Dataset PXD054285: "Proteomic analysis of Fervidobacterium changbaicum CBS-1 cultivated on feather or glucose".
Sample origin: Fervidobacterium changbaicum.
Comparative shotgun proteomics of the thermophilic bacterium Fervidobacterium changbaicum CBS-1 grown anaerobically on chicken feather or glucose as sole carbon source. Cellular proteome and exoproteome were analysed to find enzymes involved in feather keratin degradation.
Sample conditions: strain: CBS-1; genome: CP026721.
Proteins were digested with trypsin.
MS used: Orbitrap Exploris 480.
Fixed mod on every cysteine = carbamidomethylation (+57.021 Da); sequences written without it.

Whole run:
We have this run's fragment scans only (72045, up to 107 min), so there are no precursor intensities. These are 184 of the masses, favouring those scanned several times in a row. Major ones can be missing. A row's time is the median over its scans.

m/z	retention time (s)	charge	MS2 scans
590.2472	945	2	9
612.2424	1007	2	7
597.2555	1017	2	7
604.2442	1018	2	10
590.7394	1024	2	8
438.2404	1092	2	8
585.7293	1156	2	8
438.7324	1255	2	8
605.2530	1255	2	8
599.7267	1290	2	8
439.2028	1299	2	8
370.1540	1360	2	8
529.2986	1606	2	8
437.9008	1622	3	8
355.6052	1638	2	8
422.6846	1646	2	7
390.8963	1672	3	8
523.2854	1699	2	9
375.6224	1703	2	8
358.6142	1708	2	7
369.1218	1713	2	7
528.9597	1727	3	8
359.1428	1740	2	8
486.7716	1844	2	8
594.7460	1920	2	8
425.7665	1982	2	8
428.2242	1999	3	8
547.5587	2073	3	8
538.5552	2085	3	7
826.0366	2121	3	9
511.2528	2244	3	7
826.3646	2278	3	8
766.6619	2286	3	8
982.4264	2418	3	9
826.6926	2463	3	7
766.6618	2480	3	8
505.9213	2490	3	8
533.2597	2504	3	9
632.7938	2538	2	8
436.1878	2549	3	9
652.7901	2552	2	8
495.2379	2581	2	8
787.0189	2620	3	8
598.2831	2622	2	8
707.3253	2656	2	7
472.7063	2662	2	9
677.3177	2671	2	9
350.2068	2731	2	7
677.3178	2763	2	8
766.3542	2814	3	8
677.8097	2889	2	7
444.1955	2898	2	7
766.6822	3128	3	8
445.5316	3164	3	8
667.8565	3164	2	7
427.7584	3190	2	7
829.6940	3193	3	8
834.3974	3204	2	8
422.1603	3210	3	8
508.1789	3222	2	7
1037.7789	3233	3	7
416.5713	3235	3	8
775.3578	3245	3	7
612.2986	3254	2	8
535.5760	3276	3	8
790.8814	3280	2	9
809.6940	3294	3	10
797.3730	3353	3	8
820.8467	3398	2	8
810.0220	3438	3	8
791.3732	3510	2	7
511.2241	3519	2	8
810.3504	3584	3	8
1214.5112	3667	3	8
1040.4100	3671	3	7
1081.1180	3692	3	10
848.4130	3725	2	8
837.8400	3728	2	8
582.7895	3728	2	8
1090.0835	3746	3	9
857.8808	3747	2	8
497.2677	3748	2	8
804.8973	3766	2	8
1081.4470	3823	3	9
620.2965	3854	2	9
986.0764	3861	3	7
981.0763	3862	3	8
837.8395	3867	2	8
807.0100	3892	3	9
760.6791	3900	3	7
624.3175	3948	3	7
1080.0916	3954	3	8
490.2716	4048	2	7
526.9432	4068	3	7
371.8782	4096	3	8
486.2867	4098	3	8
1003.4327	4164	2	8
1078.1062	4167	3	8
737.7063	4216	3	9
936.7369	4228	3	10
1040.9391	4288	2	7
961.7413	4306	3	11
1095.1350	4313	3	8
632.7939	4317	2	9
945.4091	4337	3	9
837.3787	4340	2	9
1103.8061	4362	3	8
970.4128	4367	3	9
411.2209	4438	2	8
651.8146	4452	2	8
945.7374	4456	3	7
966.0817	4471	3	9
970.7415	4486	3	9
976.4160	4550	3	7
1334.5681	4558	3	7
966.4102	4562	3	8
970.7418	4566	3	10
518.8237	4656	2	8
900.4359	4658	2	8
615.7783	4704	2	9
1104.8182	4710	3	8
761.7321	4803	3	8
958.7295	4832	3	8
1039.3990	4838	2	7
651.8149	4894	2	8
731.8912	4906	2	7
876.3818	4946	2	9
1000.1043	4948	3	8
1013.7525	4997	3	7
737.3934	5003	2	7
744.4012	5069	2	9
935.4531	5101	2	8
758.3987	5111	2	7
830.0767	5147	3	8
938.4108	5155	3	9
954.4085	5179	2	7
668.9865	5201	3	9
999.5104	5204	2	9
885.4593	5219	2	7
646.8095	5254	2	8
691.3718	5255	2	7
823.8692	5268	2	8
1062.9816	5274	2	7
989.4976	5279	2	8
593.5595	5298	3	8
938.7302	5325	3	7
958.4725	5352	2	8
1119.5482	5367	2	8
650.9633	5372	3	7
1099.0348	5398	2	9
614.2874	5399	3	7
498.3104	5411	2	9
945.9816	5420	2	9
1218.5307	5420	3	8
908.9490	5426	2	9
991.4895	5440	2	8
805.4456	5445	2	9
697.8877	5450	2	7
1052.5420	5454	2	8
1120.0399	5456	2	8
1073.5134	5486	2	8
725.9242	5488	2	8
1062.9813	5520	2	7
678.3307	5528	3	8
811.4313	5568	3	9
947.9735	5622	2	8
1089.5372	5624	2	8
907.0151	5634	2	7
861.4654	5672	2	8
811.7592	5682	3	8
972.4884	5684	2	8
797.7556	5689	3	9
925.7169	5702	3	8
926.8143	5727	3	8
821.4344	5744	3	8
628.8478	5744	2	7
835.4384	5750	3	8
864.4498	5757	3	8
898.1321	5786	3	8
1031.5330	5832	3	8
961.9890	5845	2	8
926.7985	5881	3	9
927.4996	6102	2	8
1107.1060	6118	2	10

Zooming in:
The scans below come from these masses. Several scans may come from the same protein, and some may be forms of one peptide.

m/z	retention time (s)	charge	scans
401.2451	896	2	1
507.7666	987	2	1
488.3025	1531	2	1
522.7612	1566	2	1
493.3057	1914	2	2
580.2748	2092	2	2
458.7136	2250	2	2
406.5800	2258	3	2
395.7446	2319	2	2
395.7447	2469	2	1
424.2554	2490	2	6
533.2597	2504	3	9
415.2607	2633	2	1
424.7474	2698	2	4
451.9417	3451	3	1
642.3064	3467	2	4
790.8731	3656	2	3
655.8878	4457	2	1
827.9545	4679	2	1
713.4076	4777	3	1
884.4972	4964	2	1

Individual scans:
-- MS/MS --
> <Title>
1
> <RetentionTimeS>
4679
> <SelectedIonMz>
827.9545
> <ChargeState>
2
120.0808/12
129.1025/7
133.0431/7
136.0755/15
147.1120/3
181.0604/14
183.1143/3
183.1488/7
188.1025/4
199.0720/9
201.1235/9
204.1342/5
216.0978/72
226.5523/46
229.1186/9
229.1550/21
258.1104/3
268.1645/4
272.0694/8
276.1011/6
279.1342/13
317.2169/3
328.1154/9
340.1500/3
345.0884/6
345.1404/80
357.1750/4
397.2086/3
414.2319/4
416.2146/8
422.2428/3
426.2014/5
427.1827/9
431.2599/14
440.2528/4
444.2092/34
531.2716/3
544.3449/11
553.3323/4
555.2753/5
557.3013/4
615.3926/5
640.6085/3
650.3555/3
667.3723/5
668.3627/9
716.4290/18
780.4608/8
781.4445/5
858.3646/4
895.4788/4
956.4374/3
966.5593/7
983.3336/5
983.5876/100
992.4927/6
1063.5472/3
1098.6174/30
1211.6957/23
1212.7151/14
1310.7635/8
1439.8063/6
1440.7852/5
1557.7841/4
Marked peaks: 129.1025 y_1-H2O | 147.1120 y_1 | 188.1025 a_2 | 199.0720 b_2-NH3 | 201.1235 internal-EV-CO | 204.1342 y_2 | 216.0978 b_2 | 229.1186 internal-EV | 258.1104 internal-QE | 268.1645 internal-PGI | 317.2169 y_3 | 328.1154 b_3-NH3 | 345.1404 b_3 | 357.1750 internal-QEV | 414.2319 y_4-NH3 | 416.2146 a_4 | 426.2014 b_4-H2O | 427.1827 b_4-NH3 | 431.2599 y_4 | 440.2528 internal-PGITA | 444.2092 b_4 | 544.3449 y_5 | 553.3323 internal-PGITAL | 716.4290 y_7 | 966.5593 y_10-NH3 | 983.5876 y_10 | 1098.6174 y_11 | 1211.6957 y_12 | 1310.7635 y_13 | 1439.8063 y_14
Candidate: SQEVIDPGITALNLGK, probability 99%
Protein: ABC transporter substrate-binding protein (CBS1_04840, A0ABX5QRL8)

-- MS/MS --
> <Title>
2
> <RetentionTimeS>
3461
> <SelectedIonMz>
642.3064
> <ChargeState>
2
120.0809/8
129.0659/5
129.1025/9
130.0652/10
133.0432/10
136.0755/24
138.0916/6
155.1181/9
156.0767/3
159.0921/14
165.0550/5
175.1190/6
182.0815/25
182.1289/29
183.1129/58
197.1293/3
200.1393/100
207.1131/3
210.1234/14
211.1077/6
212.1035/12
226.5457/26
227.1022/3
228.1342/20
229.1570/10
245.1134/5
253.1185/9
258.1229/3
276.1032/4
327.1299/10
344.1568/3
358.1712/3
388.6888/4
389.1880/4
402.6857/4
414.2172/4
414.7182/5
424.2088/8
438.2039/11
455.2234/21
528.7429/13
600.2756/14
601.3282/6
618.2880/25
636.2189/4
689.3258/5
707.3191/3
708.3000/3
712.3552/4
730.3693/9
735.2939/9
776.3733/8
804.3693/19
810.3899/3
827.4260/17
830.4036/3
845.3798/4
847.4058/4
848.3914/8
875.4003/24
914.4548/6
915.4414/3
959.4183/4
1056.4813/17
Marked peaks: 136.0755 immonium Y | 159.0921 immonium W | 182.0815 y_1 | 200.1393 a_2 | 210.1234 b_2-H2O | 211.1077 b_2-NH3 | 228.1342 b_2 | 253.1185 y_2 | 327.1299 internal-PND | 358.1712 internal-NDK | 455.2234 internal-PNDK | 528.7429 y_8^2 | 618.2880 internal-PNDKY | 804.3693 internal-PNDKYW | 845.3798 y_6 | 959.4183 y_7 | 1056.4813 y_8
Candidate: QVPNDKYWAY, probability 99%
Protein: ABC transporter substrate-binding protein (CBS1_04840, A0ABX5QRL8)

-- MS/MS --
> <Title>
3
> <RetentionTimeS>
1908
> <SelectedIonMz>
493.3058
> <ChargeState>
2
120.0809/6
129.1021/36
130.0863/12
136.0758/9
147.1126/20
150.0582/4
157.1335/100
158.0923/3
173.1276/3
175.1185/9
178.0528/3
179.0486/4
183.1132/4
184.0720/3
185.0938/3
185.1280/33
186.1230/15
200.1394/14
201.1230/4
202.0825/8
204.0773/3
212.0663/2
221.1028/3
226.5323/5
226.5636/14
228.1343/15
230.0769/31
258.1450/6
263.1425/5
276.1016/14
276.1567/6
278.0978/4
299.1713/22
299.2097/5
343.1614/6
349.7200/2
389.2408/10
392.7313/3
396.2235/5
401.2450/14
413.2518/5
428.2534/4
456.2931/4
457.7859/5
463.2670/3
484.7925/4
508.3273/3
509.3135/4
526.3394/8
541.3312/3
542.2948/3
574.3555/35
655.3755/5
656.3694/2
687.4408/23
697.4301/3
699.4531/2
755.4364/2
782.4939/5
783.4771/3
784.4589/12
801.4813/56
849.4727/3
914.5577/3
Marked peaks: 129.1021 y_1-H2O | 130.0863 y_1-NH3 | 147.1126 y_1 | 157.1335 a_2 | 185.1280 b_2 | 186.1230 internal-GK | 200.1394 internal-LN-CO | 228.1343 internal-LN | 258.1450 y_2-H2O | 276.1567 y_2 | 299.1713 b_3 | 299.2097 internal-LGK | 389.2408 y_3 | 392.7313 y_7-NH3^2 | 401.2450 y_7^2 | 413.2518 internal-NLGK | 428.2534 internal-GKIE | 457.7859 y_8^2 | 484.7925 parent-NH3^2 | 574.3555 y_5 | 687.4408 y_6 | 783.4771 y_7-H2O | 784.4589 y_7-NH3 | 801.4813 y_7 | 914.5577 y_8
Candidate: ALNLGKIEK, probability 99%
Protein: ABC transporter substrate-binding protein (CBS1_04840, A0ABX5QRL8)

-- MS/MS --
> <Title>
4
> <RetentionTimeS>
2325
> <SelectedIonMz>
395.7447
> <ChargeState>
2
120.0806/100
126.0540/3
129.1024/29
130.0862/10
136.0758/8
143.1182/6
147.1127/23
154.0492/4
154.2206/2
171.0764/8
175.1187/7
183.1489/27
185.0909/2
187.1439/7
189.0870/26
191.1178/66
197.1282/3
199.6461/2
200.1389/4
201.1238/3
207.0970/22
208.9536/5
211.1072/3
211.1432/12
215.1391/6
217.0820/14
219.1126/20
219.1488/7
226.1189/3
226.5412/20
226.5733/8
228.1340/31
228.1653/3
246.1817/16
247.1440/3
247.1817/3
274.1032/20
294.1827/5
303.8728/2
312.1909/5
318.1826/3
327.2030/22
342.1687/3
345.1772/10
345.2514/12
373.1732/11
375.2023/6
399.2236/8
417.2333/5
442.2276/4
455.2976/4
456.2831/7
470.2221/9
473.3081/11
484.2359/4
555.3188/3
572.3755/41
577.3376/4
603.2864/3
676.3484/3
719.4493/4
Marked peaks: 120.0806 immonium F | 129.1024 y_1-H2O | 130.0862 y_1-NH3 | 147.1127 y_1 | 191.1178 a_2 | 200.1389 internal-VQ-CO | 219.1126 b_2 | 219.1488 internal-FV-CO | 228.1340 internal-VQ | 246.1817 y_2 | 247.1440 internal-FV | 318.1826 b_3 | 327.2030 internal-VQV | 345.2514 y_3 | 375.2023 internal-FVQ | 455.2976 y_4-H2O | 456.2831 y_4-NH3 | 473.3081 y_4 | 572.3755 y_5 | 719.4493 y_6
Candidate: AFVQVVK, probability 99%
Protein: ABC transporter substrate-binding protein (CBS1_04840, A0ABX5QRL8)

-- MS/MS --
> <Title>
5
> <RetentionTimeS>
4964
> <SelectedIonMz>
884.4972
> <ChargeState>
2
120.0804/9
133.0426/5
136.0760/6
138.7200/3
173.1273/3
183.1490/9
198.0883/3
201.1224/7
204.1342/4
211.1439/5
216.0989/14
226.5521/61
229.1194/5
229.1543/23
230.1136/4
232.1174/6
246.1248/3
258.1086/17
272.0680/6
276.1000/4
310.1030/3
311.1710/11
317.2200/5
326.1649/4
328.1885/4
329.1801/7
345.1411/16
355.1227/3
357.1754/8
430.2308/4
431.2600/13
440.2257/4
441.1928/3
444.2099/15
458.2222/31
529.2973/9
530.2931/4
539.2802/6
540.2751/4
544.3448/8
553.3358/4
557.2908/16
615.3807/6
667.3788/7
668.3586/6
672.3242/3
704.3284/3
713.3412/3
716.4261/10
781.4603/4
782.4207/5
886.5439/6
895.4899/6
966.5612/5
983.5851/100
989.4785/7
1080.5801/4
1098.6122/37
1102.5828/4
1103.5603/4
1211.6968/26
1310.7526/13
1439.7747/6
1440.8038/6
Against scan 1, the neutral mass is about 113.09 Da heavier. Shared peaks include that scan's y_3, y_4, y_5, y_7, y_10, y_11, y_12 and y_13. Shifted by that mass: that scan's b_2 to 329.1801 (b_3 here), b_3 to 458.2222 (b_4 here), b_4 to 557.2908 (b_5 here).
Marked peaks: 173.1273 a_2 | 198.0883 internal-SQ-H2O | 201.1224 b_2 | 204.1342 y_2 | 216.0989 internal-SQ | 229.1194 internal-EV | 230.1136 internal-QE-CO | 258.1086 internal-QE | 311.1710 b_3-H2O | 317.2200 y_3 | 328.1885 internal-VID | 329.1801 b_3 | 345.1411 internal-SQE | 357.1754 internal-QEV | 430.2308 a_4 | 431.2600 y_4 | 441.1928 b_4-NH3 | 444.2099 internal-SQEV | 458.2222 b_4 | 529.2973 a_5 | 539.2802 b_5-H2O | 544.3448 y_5 | 553.3358 internal-PGITAL | 557.2908 b_5 | 615.3807 y_6 | 716.4261 y_7 | 886.5439 y_9 | 966.5612 y_10-NH3 | 983.5851 y_10 | 1098.6122 y_11 | 1211.6968 y_12 | 1310.7526 y_13
Candidate: LSQEVIDPGITALNLGK, probability 99%
Protein: ABC transporter substrate-binding protein (CBS1_04840, A0ABX5QRL8)

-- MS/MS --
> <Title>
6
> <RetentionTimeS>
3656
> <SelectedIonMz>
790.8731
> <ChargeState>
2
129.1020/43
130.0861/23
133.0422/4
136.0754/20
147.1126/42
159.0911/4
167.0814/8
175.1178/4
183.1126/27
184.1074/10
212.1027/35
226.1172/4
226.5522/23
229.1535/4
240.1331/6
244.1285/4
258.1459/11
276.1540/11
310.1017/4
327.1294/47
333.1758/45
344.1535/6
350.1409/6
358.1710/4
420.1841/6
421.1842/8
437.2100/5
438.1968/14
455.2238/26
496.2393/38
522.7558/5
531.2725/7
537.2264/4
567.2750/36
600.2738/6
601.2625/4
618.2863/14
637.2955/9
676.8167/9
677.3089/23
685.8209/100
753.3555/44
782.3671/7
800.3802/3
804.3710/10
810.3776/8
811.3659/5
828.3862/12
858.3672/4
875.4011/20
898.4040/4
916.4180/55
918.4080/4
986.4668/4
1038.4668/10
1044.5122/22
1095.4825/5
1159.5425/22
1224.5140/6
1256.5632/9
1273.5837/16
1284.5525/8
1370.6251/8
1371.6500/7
Marked peaks: 129.1020 y_1-H2O | 130.0861 y_1-NH3 | 136.0754 immonium Y | 147.1126 y_1 | 159.0911 immonium W | 183.1126 a_2 | 184.1074 internal-PN-CO | 212.1027 internal-PN | 244.1285 internal-DK | 258.1459 y_2-H2O | 276.1540 y_2 | 327.1294 internal-PND | 333.1758 y_3 | 358.1710 internal-NDK | 421.1842 internal-YWA | 455.2238 internal-PNDK | 496.2393 y_4 | 522.7558 y_8^2 | 537.2264 b_5 | 567.2750 y_5 | 618.2863 internal-PNDKY | 637.2955 y_10^2 | 676.8167 y_11-H2O^2 | 677.3089 y_11-NH3^2 | 685.8209 y_11^2 | 753.3555 y_6 | 804.3710 internal-PNDKYW | 810.3776 b_7-H2O | 811.3659 b_7-NH3 | 828.3862 b_7 | 898.4040 y_7-H2O | 916.4180 y_7 | 1044.5122 y_8 | 1159.5425 y_9 | 1256.5632 y_10-NH3 | 1273.5837 y_10 | 1370.6251 y_11
Candidate: [-17.0265]-QVPNDKYWAYGEK, probability 99%
Protein: ABC transporter substrate-binding protein (CBS1_04840, A0ABX5QRL8)

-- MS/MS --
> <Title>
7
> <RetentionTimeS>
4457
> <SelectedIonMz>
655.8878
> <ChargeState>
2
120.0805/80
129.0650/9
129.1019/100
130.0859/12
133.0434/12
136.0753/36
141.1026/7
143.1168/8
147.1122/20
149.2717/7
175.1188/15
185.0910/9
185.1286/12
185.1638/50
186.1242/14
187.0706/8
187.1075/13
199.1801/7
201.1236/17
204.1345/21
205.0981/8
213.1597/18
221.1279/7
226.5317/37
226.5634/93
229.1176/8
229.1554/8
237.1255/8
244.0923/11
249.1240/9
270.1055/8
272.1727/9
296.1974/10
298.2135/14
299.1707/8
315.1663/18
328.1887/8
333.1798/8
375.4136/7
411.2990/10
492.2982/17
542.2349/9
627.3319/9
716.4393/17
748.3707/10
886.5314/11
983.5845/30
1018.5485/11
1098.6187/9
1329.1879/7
Relative to scan 1, this peptide measures about 344.13 Da lighter. The peaks in common include that scan's y_1, y_2, y_7, y_10 and y_11.
Marked peaks: 129.1019 y_1-H2O | 130.0859 y_1-NH3 | 147.1122 y_1 | 185.1638 a_2 | 186.1242 y_2-H2O | 187.1075 y_2-NH3 | 204.1345 y_2 | 213.1597 b_2 | 299.1707 internal-ALN | 328.1887 b_3 | 492.2982 y_10^2 | 716.4393 y_7 | 886.5314 y_9 | 983.5845 y_10 | 1098.6187 y_11
Candidate: VIDPGITALNLGK, probability 99%
Protein: ABC transporter substrate-binding protein (CBS1_04840, A0ABX5QRL8)

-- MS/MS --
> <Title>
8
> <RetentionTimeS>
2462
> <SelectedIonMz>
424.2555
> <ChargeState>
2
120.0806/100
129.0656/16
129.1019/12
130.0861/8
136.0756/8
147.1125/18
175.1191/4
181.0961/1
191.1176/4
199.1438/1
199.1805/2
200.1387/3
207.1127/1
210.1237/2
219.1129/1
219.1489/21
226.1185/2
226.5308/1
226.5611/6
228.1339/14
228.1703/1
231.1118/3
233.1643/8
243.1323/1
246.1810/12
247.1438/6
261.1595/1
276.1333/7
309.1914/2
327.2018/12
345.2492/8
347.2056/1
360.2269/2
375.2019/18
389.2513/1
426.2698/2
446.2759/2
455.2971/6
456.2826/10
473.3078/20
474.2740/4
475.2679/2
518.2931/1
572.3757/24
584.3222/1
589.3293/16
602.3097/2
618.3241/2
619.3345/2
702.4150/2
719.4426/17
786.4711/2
Against scan 4, this peptide measures about 57.02 Da heavier. Shared peaks include scan 4's y_1, y_2, y_3, y_4, y_5 and y_6. Shifted by that mass: scan 4's b_2 to 276.1333 (b_3 here), b_3 to 375.2019 (b_4 here).
Marked peaks: 120.0806 immonium F | 129.0656 b_2 | 129.1019 y_1-H2O | 130.0861 y_1-NH3 | 147.1125 y_1 | 191.1176 internal-AF-CO | 199.1438 internal-VV | 200.1387 internal-VQ-CO | 219.1129 internal-AF | 219.1489 internal-FV-CO | 228.1339 internal-VQ | 228.1703 y_2-H2O | 246.1810 y_2 | 247.1438 internal-FV | 276.1333 b_3 | 327.2018 internal-VQV | 345.2492 y_3 | 347.2056 a_4 | 360.2269 y_6^2 | 375.2019 b_4 | 426.2698 internal-VQVV | 455.2971 y_4-H2O | 456.2826 y_4-NH3 | 473.3078 y_4 | 474.2740 internal-FVQV | 572.3757 y_5 | 584.3222 b_6-H2O | 702.4150 y_6-NH3 | 719.4426 y_6
Candidate: GAFVQVVK, probability 99%
Protein: ABC transporter substrate-binding protein (CBS1_04840, A0ABX5QRL8)

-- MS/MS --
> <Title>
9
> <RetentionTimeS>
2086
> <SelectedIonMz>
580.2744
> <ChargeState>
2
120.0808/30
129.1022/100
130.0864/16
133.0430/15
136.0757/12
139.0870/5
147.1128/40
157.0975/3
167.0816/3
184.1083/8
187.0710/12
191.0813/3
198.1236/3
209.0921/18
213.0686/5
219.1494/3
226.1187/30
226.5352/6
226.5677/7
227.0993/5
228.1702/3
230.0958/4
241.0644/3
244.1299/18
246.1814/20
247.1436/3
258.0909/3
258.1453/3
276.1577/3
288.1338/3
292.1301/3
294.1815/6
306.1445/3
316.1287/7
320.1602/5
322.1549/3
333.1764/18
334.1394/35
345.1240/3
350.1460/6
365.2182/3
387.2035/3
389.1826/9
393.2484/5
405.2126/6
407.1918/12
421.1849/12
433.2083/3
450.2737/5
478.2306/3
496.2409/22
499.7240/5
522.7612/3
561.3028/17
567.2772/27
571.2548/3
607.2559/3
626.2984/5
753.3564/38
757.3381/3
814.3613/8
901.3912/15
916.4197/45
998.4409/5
Relative to scan 6, the neutral mass is about 421.20 Da lighter. Shared peaks include scan 6's y_1, y_2, y_3, y_4, y_5, y_6, y_7 and y_8^2. Shifted by that mass: that scan's b_7 to 407.1918 (b_3 here).
Marked peaks: 129.1022 y_1-H2O | 130.0864 y_1-NH3 | 136.0757 immonium Y | 147.1128 y_1 | 187.0710 internal-GE | 226.1187 b_2-H2O | 227.0993 b_2-NH3 | 244.1299 b_2 | 258.1453 y_2-H2O | 276.1577 y_2 | 288.1338 b_4-H2O^2 | 292.1301 internal-AYG | 333.1764 y_3 | 389.1826 b_3-H2O | 407.1918 b_3 | 421.1849 internal-YWA | 478.2306 y_4-H2O | 496.2409 y_4 | 522.7612 y_8^2 | 567.2772 y_5 | 753.3564 y_6 | 916.4197 y_7
Candidate: DKYWAYGEK, probability 99%
Protein: ABC transporter substrate-binding protein (CBS1_04840, A0ABX5QRL8)

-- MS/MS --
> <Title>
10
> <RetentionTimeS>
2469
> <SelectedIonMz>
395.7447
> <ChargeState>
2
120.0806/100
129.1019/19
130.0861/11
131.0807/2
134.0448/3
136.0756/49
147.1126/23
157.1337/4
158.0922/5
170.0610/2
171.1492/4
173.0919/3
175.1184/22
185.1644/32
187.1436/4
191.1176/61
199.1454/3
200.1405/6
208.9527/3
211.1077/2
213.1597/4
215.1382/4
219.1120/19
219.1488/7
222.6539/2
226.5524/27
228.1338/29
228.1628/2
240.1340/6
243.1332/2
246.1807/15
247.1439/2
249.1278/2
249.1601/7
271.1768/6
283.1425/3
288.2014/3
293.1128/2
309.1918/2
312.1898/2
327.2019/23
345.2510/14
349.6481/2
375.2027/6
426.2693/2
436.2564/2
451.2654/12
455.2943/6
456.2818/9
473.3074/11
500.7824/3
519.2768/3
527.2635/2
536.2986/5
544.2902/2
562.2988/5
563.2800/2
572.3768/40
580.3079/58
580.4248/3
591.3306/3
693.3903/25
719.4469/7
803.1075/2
Same precursor as scan 4, but 2 min later. Recurring here: scan 4's b_2, y_1, y_2, y_3, y_4, y_5 and y_6.
Marked peaks: 120.0806 immonium F | 129.1019 y_1-H2O | 130.0861 y_1-NH3 | 147.1126 y_1 | 171.1492 internal-VV-CO | 191.1176 a_2 | 199.1454 internal-VV | 200.1405 internal-VQ-CO | 219.1120 b_2 | 219.1488 internal-FV-CO | 228.1338 internal-VQ | 246.1807 y_2 | 247.1439 internal-FV | 327.2019 internal-VQV | 345.2510 y_3 | 375.2027 internal-FVQ | 426.2693 internal-VQVV | 455.2943 y_4-H2O | 456.2818 y_4-NH3 | 473.3074 y_4 | 572.3768 y_5 | 719.4469 y_6
Candidate: AFVQVVK, probability 99%
Protein: ABC transporter substrate-binding protein (CBS1_04840, A0ABX5QRL8)

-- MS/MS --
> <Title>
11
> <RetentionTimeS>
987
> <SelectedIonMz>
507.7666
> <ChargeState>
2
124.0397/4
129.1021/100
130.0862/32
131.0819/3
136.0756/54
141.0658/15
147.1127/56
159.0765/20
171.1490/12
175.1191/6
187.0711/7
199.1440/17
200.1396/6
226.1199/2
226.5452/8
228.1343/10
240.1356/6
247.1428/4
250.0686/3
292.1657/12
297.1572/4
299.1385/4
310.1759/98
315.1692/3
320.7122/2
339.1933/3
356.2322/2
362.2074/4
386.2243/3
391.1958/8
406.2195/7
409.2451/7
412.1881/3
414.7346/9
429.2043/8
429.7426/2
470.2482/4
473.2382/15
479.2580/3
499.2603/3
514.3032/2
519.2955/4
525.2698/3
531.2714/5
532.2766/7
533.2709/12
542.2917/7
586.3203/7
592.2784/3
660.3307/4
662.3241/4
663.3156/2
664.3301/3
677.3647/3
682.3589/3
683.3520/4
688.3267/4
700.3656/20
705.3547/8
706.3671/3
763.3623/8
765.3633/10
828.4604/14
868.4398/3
Marked peaks: 129.1021 y_1-H2O | 130.0862 y_1-NH3 | 136.0756 immonium Y | 147.1127 y_1 | 159.0765 a_2 | 187.0711 b_2 | 200.1396 internal-NI-CO | 228.1343 internal-NI | 292.1657 y_2-H2O | 297.1572 b_3-H2O | 310.1759 y_2 | 315.1692 b_3 | 391.1958 internal-NIY | 406.2195 y_6-NH3^2 | 414.7346 y_6^2 | 429.2043 b_4 | 470.2482 y_7-H2O^2 | 473.2382 y_3 | 479.2580 y_7^2 | 519.2955 internal-KNIY | 525.2698 b_5-NH3 | 542.2917 b_5 | 586.3203 y_4 | 677.3647 a_6 | 688.3267 b_6-NH3 | 700.3656 y_5 | 705.3547 b_6 | 828.4604 y_6
Candidate: GEKNIYYK, probability 99%
Protein: ABC transporter substrate-binding protein (CBS1_04840, A0ABX5QRL8)

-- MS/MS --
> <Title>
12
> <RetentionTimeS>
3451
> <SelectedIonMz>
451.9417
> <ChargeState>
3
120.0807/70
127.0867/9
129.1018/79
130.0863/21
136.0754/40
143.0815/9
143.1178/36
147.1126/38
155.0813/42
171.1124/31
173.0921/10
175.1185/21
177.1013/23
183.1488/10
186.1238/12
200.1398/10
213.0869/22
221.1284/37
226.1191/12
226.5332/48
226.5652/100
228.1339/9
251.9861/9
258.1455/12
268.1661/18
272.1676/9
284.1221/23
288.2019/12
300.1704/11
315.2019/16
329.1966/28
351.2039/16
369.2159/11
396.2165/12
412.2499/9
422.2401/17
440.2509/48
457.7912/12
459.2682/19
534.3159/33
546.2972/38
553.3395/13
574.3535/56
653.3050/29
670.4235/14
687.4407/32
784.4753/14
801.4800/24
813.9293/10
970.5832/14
Against scan 3, this peptide measures about 368.21 Da heavier. Shared peaks include that scan's y_1, y_5, y_6, y_7 and y_8^2. Moved by the same mass: that scan's b_2 to 553.3395 (b_6 here).
Marked peaks: 127.0867 a_2 | 129.1018 y_1-H2O | 130.0863 y_1-NH3 | 147.1126 y_1 | 155.0813 b_2 | 258.1455 y_2-H2O | 268.1661 b_3 | 351.2039 b_4-H2O | 369.2159 b_4 | 422.2401 b_5-H2O | 440.2509 b_5 | 457.7912 y_8^2 | 553.3395 b_6 | 574.3535 y_5 | 670.4235 y_6-NH3 | 687.4407 y_6 | 801.4800 y_7
Candidate: PGITALNLGKIEK, probability 99%
Protein: ABC transporter substrate-binding protein (CBS1_04840, A0ABX5QRL8)

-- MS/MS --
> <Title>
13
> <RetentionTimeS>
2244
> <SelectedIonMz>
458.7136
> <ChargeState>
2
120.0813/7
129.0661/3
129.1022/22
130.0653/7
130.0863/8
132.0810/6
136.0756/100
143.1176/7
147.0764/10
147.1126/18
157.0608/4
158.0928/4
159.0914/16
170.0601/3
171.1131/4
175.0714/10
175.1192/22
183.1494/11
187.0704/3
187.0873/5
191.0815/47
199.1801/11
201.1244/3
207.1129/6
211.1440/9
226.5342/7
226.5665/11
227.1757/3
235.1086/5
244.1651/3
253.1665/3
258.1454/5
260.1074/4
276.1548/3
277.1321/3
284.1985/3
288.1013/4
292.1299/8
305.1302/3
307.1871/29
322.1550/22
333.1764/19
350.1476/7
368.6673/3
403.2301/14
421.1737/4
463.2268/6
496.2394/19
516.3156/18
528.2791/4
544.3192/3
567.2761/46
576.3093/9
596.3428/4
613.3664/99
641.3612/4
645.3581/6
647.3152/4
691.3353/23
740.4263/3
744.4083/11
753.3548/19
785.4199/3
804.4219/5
Compared with scan 9, the neutral mass is about 243.12 Da lighter. Recurring here: that scan's y_1, y_2, y_3, y_4, y_5 and y_6.
Marked peaks: 129.1022 y_1-H2O | 130.0863 y_1-NH3 | 136.0756 immonium Y | 147.1126 y_1 | 159.0914 immonium W | 258.1454 y_2-H2O | 276.1548 y_2 | 292.1299 internal-AYG | 322.1550 a_2 | 333.1764 y_3 | 350.1476 b_2 | 368.6673 y_6-NH3^2 | 421.1737 internal-AYGE | 496.2394 y_4 | 567.2761 y_5 | 753.3548 y_6
Candidate: YWAYGEK, probability 99%
Protein: ABC transporter substrate-binding protein (CBS1_04840, A0ABX5QRL8)

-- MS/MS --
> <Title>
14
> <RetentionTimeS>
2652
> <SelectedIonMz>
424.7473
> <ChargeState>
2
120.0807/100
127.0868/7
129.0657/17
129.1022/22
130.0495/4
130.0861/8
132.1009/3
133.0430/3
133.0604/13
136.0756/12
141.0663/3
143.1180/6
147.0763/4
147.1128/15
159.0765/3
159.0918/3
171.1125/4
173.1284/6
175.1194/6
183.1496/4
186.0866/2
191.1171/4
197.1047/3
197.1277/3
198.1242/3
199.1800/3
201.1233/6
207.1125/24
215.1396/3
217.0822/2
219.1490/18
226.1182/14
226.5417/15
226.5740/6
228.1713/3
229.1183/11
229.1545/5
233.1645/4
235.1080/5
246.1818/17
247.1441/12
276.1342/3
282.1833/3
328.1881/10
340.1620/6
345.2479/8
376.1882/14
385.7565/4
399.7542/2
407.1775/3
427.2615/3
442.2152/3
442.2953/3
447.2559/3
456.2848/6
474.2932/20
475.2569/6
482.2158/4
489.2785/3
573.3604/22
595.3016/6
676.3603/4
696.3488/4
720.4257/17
Against scan 8, this peptide measures about 0.98 Da heavier. The peaks in common include scan 8's b_2, b_3, y_1, y_2 and y_3. Moved by the same mass: that scan's y_4 to 474.2932, y_5 to 573.3604, y_6 to 720.4257.
Marked peaks: 120.0807 immonium F | 129.0657 b_2 | 129.1022 y_1-H2O | 130.0861 y_1-NH3 | 147.1128 y_1 | 201.1233 internal-VQ[+0.9840]-CO | 219.1490 internal-FV-CO | 228.1713 y_2-H2O | 229.1183 internal-VQ[+0.9840] | 229.1545 y_2-NH3 | 246.1818 y_2 | 247.1441 internal-FV | 276.1342 b_3 | 328.1881 internal-VQ[+0.9840]V | 345.2479 y_3 | 376.1882 internal-FVQ[+0.9840] | 456.2848 y_4-H2O | 474.2932 y_4 | 475.2569 internal-FVQ[+0.9840]V | 573.3604 y_5 | 720.4257 y_6
Candidate: GAFVQ[+0.9840]VVK, probability 99%
Protein: ABC transporter substrate-binding protein (CBS1_04840, A0ABX5QRL8)

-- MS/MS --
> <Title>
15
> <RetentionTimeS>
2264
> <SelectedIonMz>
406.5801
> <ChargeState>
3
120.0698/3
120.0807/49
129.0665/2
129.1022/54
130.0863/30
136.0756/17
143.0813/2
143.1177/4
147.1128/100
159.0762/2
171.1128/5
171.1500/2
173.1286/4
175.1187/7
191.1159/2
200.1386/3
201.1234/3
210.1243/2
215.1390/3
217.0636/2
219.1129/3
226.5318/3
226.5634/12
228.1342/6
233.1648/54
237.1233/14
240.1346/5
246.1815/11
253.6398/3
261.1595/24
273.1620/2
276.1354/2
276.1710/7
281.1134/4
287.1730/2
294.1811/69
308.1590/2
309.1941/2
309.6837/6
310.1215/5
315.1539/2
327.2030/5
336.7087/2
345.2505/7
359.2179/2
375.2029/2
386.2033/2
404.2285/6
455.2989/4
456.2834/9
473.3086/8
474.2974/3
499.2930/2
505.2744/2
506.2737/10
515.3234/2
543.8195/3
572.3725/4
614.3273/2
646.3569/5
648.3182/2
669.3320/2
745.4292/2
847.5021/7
Compared with scan 8, the neutral mass is about 370.22 Da heavier. Shared peaks include that scan's y_1, y_2, y_3, y_4 and y_5. Moved by the same mass: that scan's b_2 to 499.2930 (b_5 here), b_3 to 646.3569 (b_6 here), b_4 to 745.4292 (b_7 here).
Marked peaks: 120.0807 immonium F | 129.1022 y_1-H2O | 130.0863 y_1-NH3 | 147.1128 y_1 | 173.1286 y_3^2 | 215.1390 a_2 | 246.1815 y_2 | 276.1354 internal-GAF | 327.2030 internal-VQV | 345.2505 y_3 | 375.2029 internal-FVQ | 386.2033 internal-EKGA | 404.2285 internal-KGAF | 455.2989 y_4-H2O | 456.2834 y_4-NH3 | 473.3086 y_4 | 499.2930 b_5 | 543.8195 y_10-H2O^2 | 572.3725 y_5 | 646.3569 b_6 | 745.4292 b_7 | 847.5021 y_8
Candidate: IEKGAFVQVVK, probability 99%
Protein: ABC transporter substrate-binding protein (CBS1_04840, A0ABX5QRL8)

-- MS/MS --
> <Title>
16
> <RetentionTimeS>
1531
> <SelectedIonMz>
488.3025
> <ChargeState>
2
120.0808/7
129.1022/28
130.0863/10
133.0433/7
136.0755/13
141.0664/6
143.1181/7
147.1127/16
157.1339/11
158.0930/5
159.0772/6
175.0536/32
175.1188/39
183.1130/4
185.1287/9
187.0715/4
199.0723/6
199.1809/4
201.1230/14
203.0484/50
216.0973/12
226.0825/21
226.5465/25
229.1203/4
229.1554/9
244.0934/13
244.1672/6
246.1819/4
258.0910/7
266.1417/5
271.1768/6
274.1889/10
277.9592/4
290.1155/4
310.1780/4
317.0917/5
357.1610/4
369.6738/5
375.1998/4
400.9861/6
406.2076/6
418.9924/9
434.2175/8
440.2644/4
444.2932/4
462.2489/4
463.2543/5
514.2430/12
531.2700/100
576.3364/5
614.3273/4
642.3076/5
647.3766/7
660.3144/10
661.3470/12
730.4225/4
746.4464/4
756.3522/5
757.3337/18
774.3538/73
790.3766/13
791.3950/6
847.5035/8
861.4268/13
Relative to scan 15, the neutral mass is about 242.13 Da lighter. The peaks in common include scan 15's y_1, y_2 and y_8.
Marked peaks: 120.0808 immonium F | 129.1022 y_1-H2O | 130.0863 y_1-NH3 | 147.1127 y_1 | 229.1554 y_2-NH3 | 246.1819 y_2 | 614.3273 b_6-NH3 | 730.4225 b_7 | 847.5035 y_8
Candidate: KGAFVQVVK, probability 50%
Protein: ABC transporter substrate-binding protein (CBS1_04840, A0ABX5QRL8), if the peptide is right

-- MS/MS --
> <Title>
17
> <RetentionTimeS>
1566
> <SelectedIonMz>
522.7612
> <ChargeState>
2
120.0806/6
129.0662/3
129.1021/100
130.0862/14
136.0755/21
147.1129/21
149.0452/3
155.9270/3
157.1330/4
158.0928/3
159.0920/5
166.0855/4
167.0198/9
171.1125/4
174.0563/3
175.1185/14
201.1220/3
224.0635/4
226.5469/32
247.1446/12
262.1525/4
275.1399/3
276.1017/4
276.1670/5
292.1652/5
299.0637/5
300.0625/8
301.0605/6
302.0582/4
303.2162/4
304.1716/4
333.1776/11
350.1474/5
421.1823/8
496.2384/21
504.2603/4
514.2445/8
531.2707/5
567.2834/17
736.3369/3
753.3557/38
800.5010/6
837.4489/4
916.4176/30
Compared with scan 9, this peptide measures about 115.03 Da lighter. The peaks in common include that scan's y_1, y_3, y_4, y_5, y_6 and y_7. Moved by the same mass: that scan's b_3 to 292.1652 (b_2 here).
Marked peaks: 129.1021 y_1-H2O | 130.0862 y_1-NH3 | 136.0755 immonium Y | 147.1129 y_1 | 159.0920 immonium W | 275.1399 b_4^2 | 292.1652 b_2 | 333.1776 y_3 | 350.1474 internal-YW | 496.2384 y_4 | 514.2445 parent-NH3^2 | 531.2707 b_4-H2O | 567.2834 y_5 | 736.3369 y_6-NH3 | 753.3557 y_6 | 916.4176 y_7
Candidate: KYWAYGEK, probability 99%
Protein: ABC transporter substrate-binding protein (CBS1_04840, A0ABX5QRL8)

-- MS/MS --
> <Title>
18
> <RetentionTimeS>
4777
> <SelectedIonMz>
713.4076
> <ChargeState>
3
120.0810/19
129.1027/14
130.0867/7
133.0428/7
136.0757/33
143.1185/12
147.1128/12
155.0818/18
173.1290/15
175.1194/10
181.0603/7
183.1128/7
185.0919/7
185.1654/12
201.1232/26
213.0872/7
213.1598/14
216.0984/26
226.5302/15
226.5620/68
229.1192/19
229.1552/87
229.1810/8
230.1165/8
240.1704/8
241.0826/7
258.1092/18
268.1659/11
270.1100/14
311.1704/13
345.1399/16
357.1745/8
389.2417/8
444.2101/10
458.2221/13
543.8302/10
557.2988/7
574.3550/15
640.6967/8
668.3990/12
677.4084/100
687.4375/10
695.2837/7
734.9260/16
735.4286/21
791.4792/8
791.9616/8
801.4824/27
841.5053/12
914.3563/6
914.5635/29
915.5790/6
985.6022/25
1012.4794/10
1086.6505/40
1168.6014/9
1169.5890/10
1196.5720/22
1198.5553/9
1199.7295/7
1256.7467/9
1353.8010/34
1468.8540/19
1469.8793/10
Relative to scan 5, the neutral mass is about 370.22 Da heavier. The peaks in common include scan 5's b_2, b_4 and b_5. Shifted by that mass: that scan's y_2 to 574.3550 (y_5 here), y_3 to 687.4375 (y_6 here), y_4 to 801.4824 (y_7 here), y_5 to 914.5635 (y_8 here), y_6 to 985.6022 (y_9 here).
Marked peaks: 129.1027 y_1-H2O | 130.0867 y_1-NH3 | 147.1128 y_1 | 155.0818 internal-PG | 173.1290 a_2 | 183.1128 b_2-H2O | 185.0919 internal-DP-CO | 185.1654 internal-VI-CO | 201.1232 b_2 | 213.0872 internal-DP | 213.1598 internal-VI | 216.0984 internal-SQ | 229.1192 internal-EV | 258.1092 internal-QE | 268.1659 internal-PGI | 270.1100 internal-DPG | 311.1704 b_3-H2O | 345.1399 internal-SQE | 357.1745 internal-QEV | 389.2417 y_3 | 444.2101 internal-SQEV | 458.2221 b_4 | 543.8302 y_10^2 | 557.2988 b_5 | 574.3550 y_5 | 668.3990 y_13-H2O^2 | 677.4084 y_13^2 | 687.4375 y_6 | 734.9260 y_14^2 | 735.4286 y_14^2 isotope | 801.4824 y_7 | 914.5635 y_8 | 985.6022 y_9 | 1086.6505 y_10 | 1199.7295 y_11 | 1256.7467 y_12 | 1353.8010 y_13 | 1468.8540 y_14
Candidate: LSQEVIDPGITALNLGKIEK, probability 99%
Protein: ABC transporter substrate-binding protein (CBS1_04840, A0ABX5QRL8)

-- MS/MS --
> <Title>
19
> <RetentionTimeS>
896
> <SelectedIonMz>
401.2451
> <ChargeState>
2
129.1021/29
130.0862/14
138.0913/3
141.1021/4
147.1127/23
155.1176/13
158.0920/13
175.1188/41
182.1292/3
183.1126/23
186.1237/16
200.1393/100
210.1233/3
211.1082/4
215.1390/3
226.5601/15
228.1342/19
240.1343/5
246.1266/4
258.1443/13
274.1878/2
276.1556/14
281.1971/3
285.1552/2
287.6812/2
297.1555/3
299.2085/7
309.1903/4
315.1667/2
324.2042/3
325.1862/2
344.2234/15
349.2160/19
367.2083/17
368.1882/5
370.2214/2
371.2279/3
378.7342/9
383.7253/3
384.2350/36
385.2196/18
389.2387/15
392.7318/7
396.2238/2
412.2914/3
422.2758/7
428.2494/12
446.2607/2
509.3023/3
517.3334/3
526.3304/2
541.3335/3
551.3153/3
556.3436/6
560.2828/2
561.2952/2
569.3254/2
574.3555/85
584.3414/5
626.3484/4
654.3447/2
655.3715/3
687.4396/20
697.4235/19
Relative to scan 3, this peptide measures about 184.12 Da lighter. The peaks in common include that scan's y_1, y_2, y_3, y_5 and y_6.
Marked peaks: 129.1021 y_1-H2O | 130.0862 y_1-NH3 | 147.1127 y_1 | 186.1237 internal-GK | 200.1393 a_2 | 210.1233 b_2-H2O | 211.1082 b_2-NH3 | 228.1342 b_2 | 258.1443 y_2-H2O | 276.1556 y_2 | 285.1552 b_3 | 287.6812 y_5^2 | 299.2085 internal-LGK | 344.2234 y_6^2 | 371.2279 y_3-H2O | 389.2387 y_3 | 392.7318 parent-NH3^2 | 396.2238 b_4-NH3 | 412.2914 internal-LGKI | 428.2494 internal-GKIE | 509.3023 b_5-NH3 | 517.3334 y_4 | 526.3304 b_5 | 556.3436 y_5-H2O | 574.3555 y_5 | 655.3715 b_6 | 687.4396 y_6
Candidate: NLGKIEK, probability 99%
Protein: ABC transporter substrate-binding protein (CBS1_04840, A0ABX5QRL8)

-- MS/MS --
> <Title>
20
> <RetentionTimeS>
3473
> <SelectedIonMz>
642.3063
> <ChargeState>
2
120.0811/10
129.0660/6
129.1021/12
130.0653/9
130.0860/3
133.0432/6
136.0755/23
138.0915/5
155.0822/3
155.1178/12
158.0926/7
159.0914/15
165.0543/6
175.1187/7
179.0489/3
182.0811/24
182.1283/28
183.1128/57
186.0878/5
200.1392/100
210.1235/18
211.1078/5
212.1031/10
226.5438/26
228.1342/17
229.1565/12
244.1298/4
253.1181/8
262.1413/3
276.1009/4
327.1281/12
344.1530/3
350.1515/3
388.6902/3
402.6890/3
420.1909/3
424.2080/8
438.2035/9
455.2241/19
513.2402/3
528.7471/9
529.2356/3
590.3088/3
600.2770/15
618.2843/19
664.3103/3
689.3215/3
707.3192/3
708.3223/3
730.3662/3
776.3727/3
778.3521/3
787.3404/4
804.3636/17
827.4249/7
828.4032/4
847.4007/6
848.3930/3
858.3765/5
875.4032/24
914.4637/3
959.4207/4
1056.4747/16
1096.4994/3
The same precursor as scan 2 and at about the same time. Shared peaks include that scan's b_2, y_1, y_2, y_7, y_8 and y_8^2.
Marked peaks: 136.0755 immonium Y | 159.0914 immonium W | 182.0811 y_1 | 200.1392 a_2 | 210.1235 b_2-H2O | 211.1078 b_2-NH3 | 228.1342 b_2 | 253.1181 y_2 | 327.1281 internal-PND | 455.2241 internal-PNDK | 528.7471 y_8^2 | 618.2843 internal-PNDKY | 730.3662 y_5 | 804.3636 internal-PNDKYW | 828.4032 b_7-NH3 | 959.4207 y_7 | 1056.4747 y_8
Candidate: QVPNDKYWAY, probability 98%
Protein: ABC transporter substrate-binding protein (CBS1_04840, A0ABX5QRL8)

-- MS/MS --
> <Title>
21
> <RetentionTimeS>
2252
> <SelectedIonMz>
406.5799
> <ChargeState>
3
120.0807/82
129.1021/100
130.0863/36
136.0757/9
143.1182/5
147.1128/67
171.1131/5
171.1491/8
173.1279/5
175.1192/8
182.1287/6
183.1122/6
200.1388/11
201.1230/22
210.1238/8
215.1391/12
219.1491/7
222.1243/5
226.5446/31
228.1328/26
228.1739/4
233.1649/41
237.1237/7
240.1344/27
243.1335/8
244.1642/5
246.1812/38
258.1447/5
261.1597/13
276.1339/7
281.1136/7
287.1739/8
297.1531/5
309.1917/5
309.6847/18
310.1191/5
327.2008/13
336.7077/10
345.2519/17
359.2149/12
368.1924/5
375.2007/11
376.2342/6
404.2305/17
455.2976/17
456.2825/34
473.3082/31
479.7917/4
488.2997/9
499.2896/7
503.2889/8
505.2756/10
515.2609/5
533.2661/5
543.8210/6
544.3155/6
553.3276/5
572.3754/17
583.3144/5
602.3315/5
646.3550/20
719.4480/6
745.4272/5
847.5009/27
Same precursor as scan 15 and at about the same time. The peaks in common include that scan's b_7, y_1, y_2, y_3, y_3^2, y_4, y_5 and y_8.
Marked peaks: 120.0807 immonium F | 129.1021 y_1-H2O | 130.0863 y_1-NH3 | 147.1128 y_1 | 173.1279 y_3^2 | 200.1388 internal-VQ-CO | 215.1391 a_2 | 228.1328 internal-VQ | 240.1344 internal-EK-H2O | 243.1335 b_2 | 246.1812 y_2 | 258.1447 internal-EK | 276.1339 internal-GAF | 327.2008 internal-VQV | 345.2519 y_3 | 375.2007 internal-FVQ | 404.2305 internal-KGAF | 455.2976 y_4-H2O | 456.2825 y_4-NH3 | 473.3082 y_4 | 479.7917 y_9-NH3^2 | 488.2997 y_9^2 | 499.2896 b_5 | 543.8210 y_10-H2O^2 | 544.3155 y_10-NH3^2 | 572.3754 y_5 | 646.3550 b_6 | 719.4480 y_6 | 745.4272 b_7 | 847.5009 y_8
Candidate: IEKGAFVQVVK, probability 99%
Protein: ABC transporter substrate-binding protein (CBS1_04840, A0ABX5QRL8)

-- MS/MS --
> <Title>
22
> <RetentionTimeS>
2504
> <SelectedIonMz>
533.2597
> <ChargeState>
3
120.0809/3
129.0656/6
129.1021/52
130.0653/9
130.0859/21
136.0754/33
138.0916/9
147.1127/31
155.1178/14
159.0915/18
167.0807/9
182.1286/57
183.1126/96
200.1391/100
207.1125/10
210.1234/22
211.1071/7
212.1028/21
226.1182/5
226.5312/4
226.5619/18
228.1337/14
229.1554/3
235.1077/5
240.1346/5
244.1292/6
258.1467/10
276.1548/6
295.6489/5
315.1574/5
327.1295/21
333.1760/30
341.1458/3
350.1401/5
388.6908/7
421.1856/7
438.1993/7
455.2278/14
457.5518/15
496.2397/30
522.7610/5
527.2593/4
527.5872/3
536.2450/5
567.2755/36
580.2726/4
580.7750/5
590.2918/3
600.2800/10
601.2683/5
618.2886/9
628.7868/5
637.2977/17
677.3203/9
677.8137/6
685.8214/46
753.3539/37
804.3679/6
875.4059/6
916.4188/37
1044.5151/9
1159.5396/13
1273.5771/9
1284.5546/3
Compared with scan 6, this peptide measures about 17.03 Da heavier. Recurring here: that scan's y_6, y_7, y_8, y_8^2, y_9, y_10, y_10^2 and y_11^2.
Marked peaks: 129.1021 y_1-H2O | 130.0859 y_1-NH3 | 136.0754 immonium Y | 147.1127 y_1 | 159.0915 immonium W | 200.1391 a_2 | 207.1125 internal-AY-CO | 210.1234 b_2-H2O | 211.1071 b_2-NH3 | 212.1028 internal-PN | 228.1337 b_2 | 235.1077 internal-AY | 244.1292 internal-DK | 258.1467 y_2-H2O | 276.1548 y_2 | 327.1295 internal-PND | 333.1760 y_3 | 421.1856 internal-YWA | 457.5518 y_11^3 | 496.2397 y_4 | 522.7610 y_8^2 | 527.2593 parent-H2O^3 | 527.5872 parent-NH3^3 | 536.2450 b_5-H2O | 567.2755 y_5 | 580.2726 y_9^2 | 580.7750 y_9^2 isotope | 618.2886 internal-PNDKY | 628.7868 y_10-NH3^2 | 637.2977 y_10^2 | 685.8214 y_11^2 | 753.3539 y_6 | 804.3679 internal-PNDKYW | 916.4188 y_7 | 1044.5151 y_8 | 1159.5396 y_9 | 1273.5771 y_10
Candidate: QVPNDKYWAYGEK, probability 99%
Protein: ABC transporter substrate-binding protein (CBS1_04840, A0ABX5QRL8)

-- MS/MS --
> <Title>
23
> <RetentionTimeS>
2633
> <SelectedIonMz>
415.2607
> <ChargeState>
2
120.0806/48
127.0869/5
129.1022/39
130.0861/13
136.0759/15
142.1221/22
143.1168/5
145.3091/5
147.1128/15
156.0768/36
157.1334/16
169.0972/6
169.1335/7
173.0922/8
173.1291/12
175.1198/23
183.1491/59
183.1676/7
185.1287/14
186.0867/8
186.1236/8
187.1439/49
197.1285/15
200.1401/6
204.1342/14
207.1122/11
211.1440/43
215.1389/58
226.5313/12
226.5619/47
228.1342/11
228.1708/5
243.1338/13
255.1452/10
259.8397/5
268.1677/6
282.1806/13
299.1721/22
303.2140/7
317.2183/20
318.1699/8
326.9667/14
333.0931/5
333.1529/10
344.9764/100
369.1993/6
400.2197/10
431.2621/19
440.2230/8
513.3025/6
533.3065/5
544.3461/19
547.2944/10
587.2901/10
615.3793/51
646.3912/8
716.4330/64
Against scan 7, the neutral mass is about 481.25 Da lighter. Shared peaks include scan 7's y_1, y_2 and y_7.
Marked peaks: 129.1022 y_1-H2O | 130.0861 y_1-NH3 | 147.1128 y_1 | 186.1236 y_2-H2O | 187.1439 a_2 | 197.1285 b_2-H2O | 204.1342 y_2 | 215.1389 b_2 | 268.1677 b_3-H2O | 299.1721 internal-ALN | 317.2183 y_3 | 400.2197 internal-TALN | 431.2621 y_4 | 513.3025 b_5 | 544.3461 y_5 | 615.3793 y_6 | 716.4330 y_7
Candidate: ITALNLGK, probability 99%
Protein: ABC transporter substrate-binding protein (CBS1_04840, A0ABX5QRL8)

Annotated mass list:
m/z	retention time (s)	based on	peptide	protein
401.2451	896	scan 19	NLGKIEK	ABC transporter substrate-binding protein (A0ABX5QRL8)
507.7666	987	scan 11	GEKNIYYK	ABC transporter substrate-binding protein (A0ABX5QRL8)
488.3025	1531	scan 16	KGAFVQVVK (uncertain)	ABC transporter substrate-binding protein (A0ABX5QRL8), if the peptide is right
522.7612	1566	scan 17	KYWAYGEK	ABC transporter substrate-binding protein (A0ABX5QRL8)
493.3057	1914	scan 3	ALNLGKIEK	ABC transporter substrate-binding protein (A0ABX5QRL8)
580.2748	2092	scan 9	DKYWAYGEK	ABC transporter substrate-binding protein (A0ABX5QRL8)
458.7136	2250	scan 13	YWAYGEK	ABC transporter substrate-binding protein (A0ABX5QRL8)
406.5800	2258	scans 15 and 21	IEKGAFVQVVK	ABC transporter substrate-binding protein (A0ABX5QRL8)
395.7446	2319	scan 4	AFVQVVK	ABC transporter substrate-binding protein (A0ABX5QRL8)
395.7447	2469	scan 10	AFVQVVK	ABC transporter substrate-binding protein (A0ABX5QRL8)
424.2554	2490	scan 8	GAFVQVVK	ABC transporter substrate-binding protein (A0ABX5QRL8)
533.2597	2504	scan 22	QVPNDKYWAYGEK	ABC transporter substrate-binding protein (A0ABX5QRL8)
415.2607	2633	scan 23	ITALNLGK	ABC transporter substrate-binding protein (A0ABX5QRL8)
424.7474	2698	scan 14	GAFVQ[+0.9840]VVK	ABC transporter substrate-binding protein (A0ABX5QRL8)
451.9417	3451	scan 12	PGITALNLGKIEK	ABC transporter substrate-binding protein (A0ABX5QRL8)
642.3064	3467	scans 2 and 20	QVPNDKYWAY	ABC transporter substrate-binding protein (A0ABX5QRL8)
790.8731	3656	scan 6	[-17.0265]-QVPNDKYWAYGEK	ABC transporter substrate-binding protein (A0ABX5QRL8)
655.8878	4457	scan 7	VIDPGITALNLGK	ABC transporter substrate-binding protein (A0ABX5QRL8)
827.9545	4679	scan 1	SQEVIDPGITALNLGK	ABC transporter substrate-binding protein (A0ABX5QRL8)
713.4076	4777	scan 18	LSQEVIDPGITALNLGKIEK	ABC transporter substrate-binding protein (A0ABX5QRL8)
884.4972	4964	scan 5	LSQEVIDPGITALNLGK	ABC transporter substrate-binding protein (A0ABX5QRL8)

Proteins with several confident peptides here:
- Scans 1, 2, 3, 4, 5, 6, 7, 8, 9, 10, 11, 12, 13, 14, 15, 17, 18, 19, 20, 21, 22 and 23: 17 peptides of ABC transporter substrate-binding protein (CBS1_04840, A0ABX5QRL8). These scans cover residues 186-231 of its 604 residues. Scan 16 may belong here too.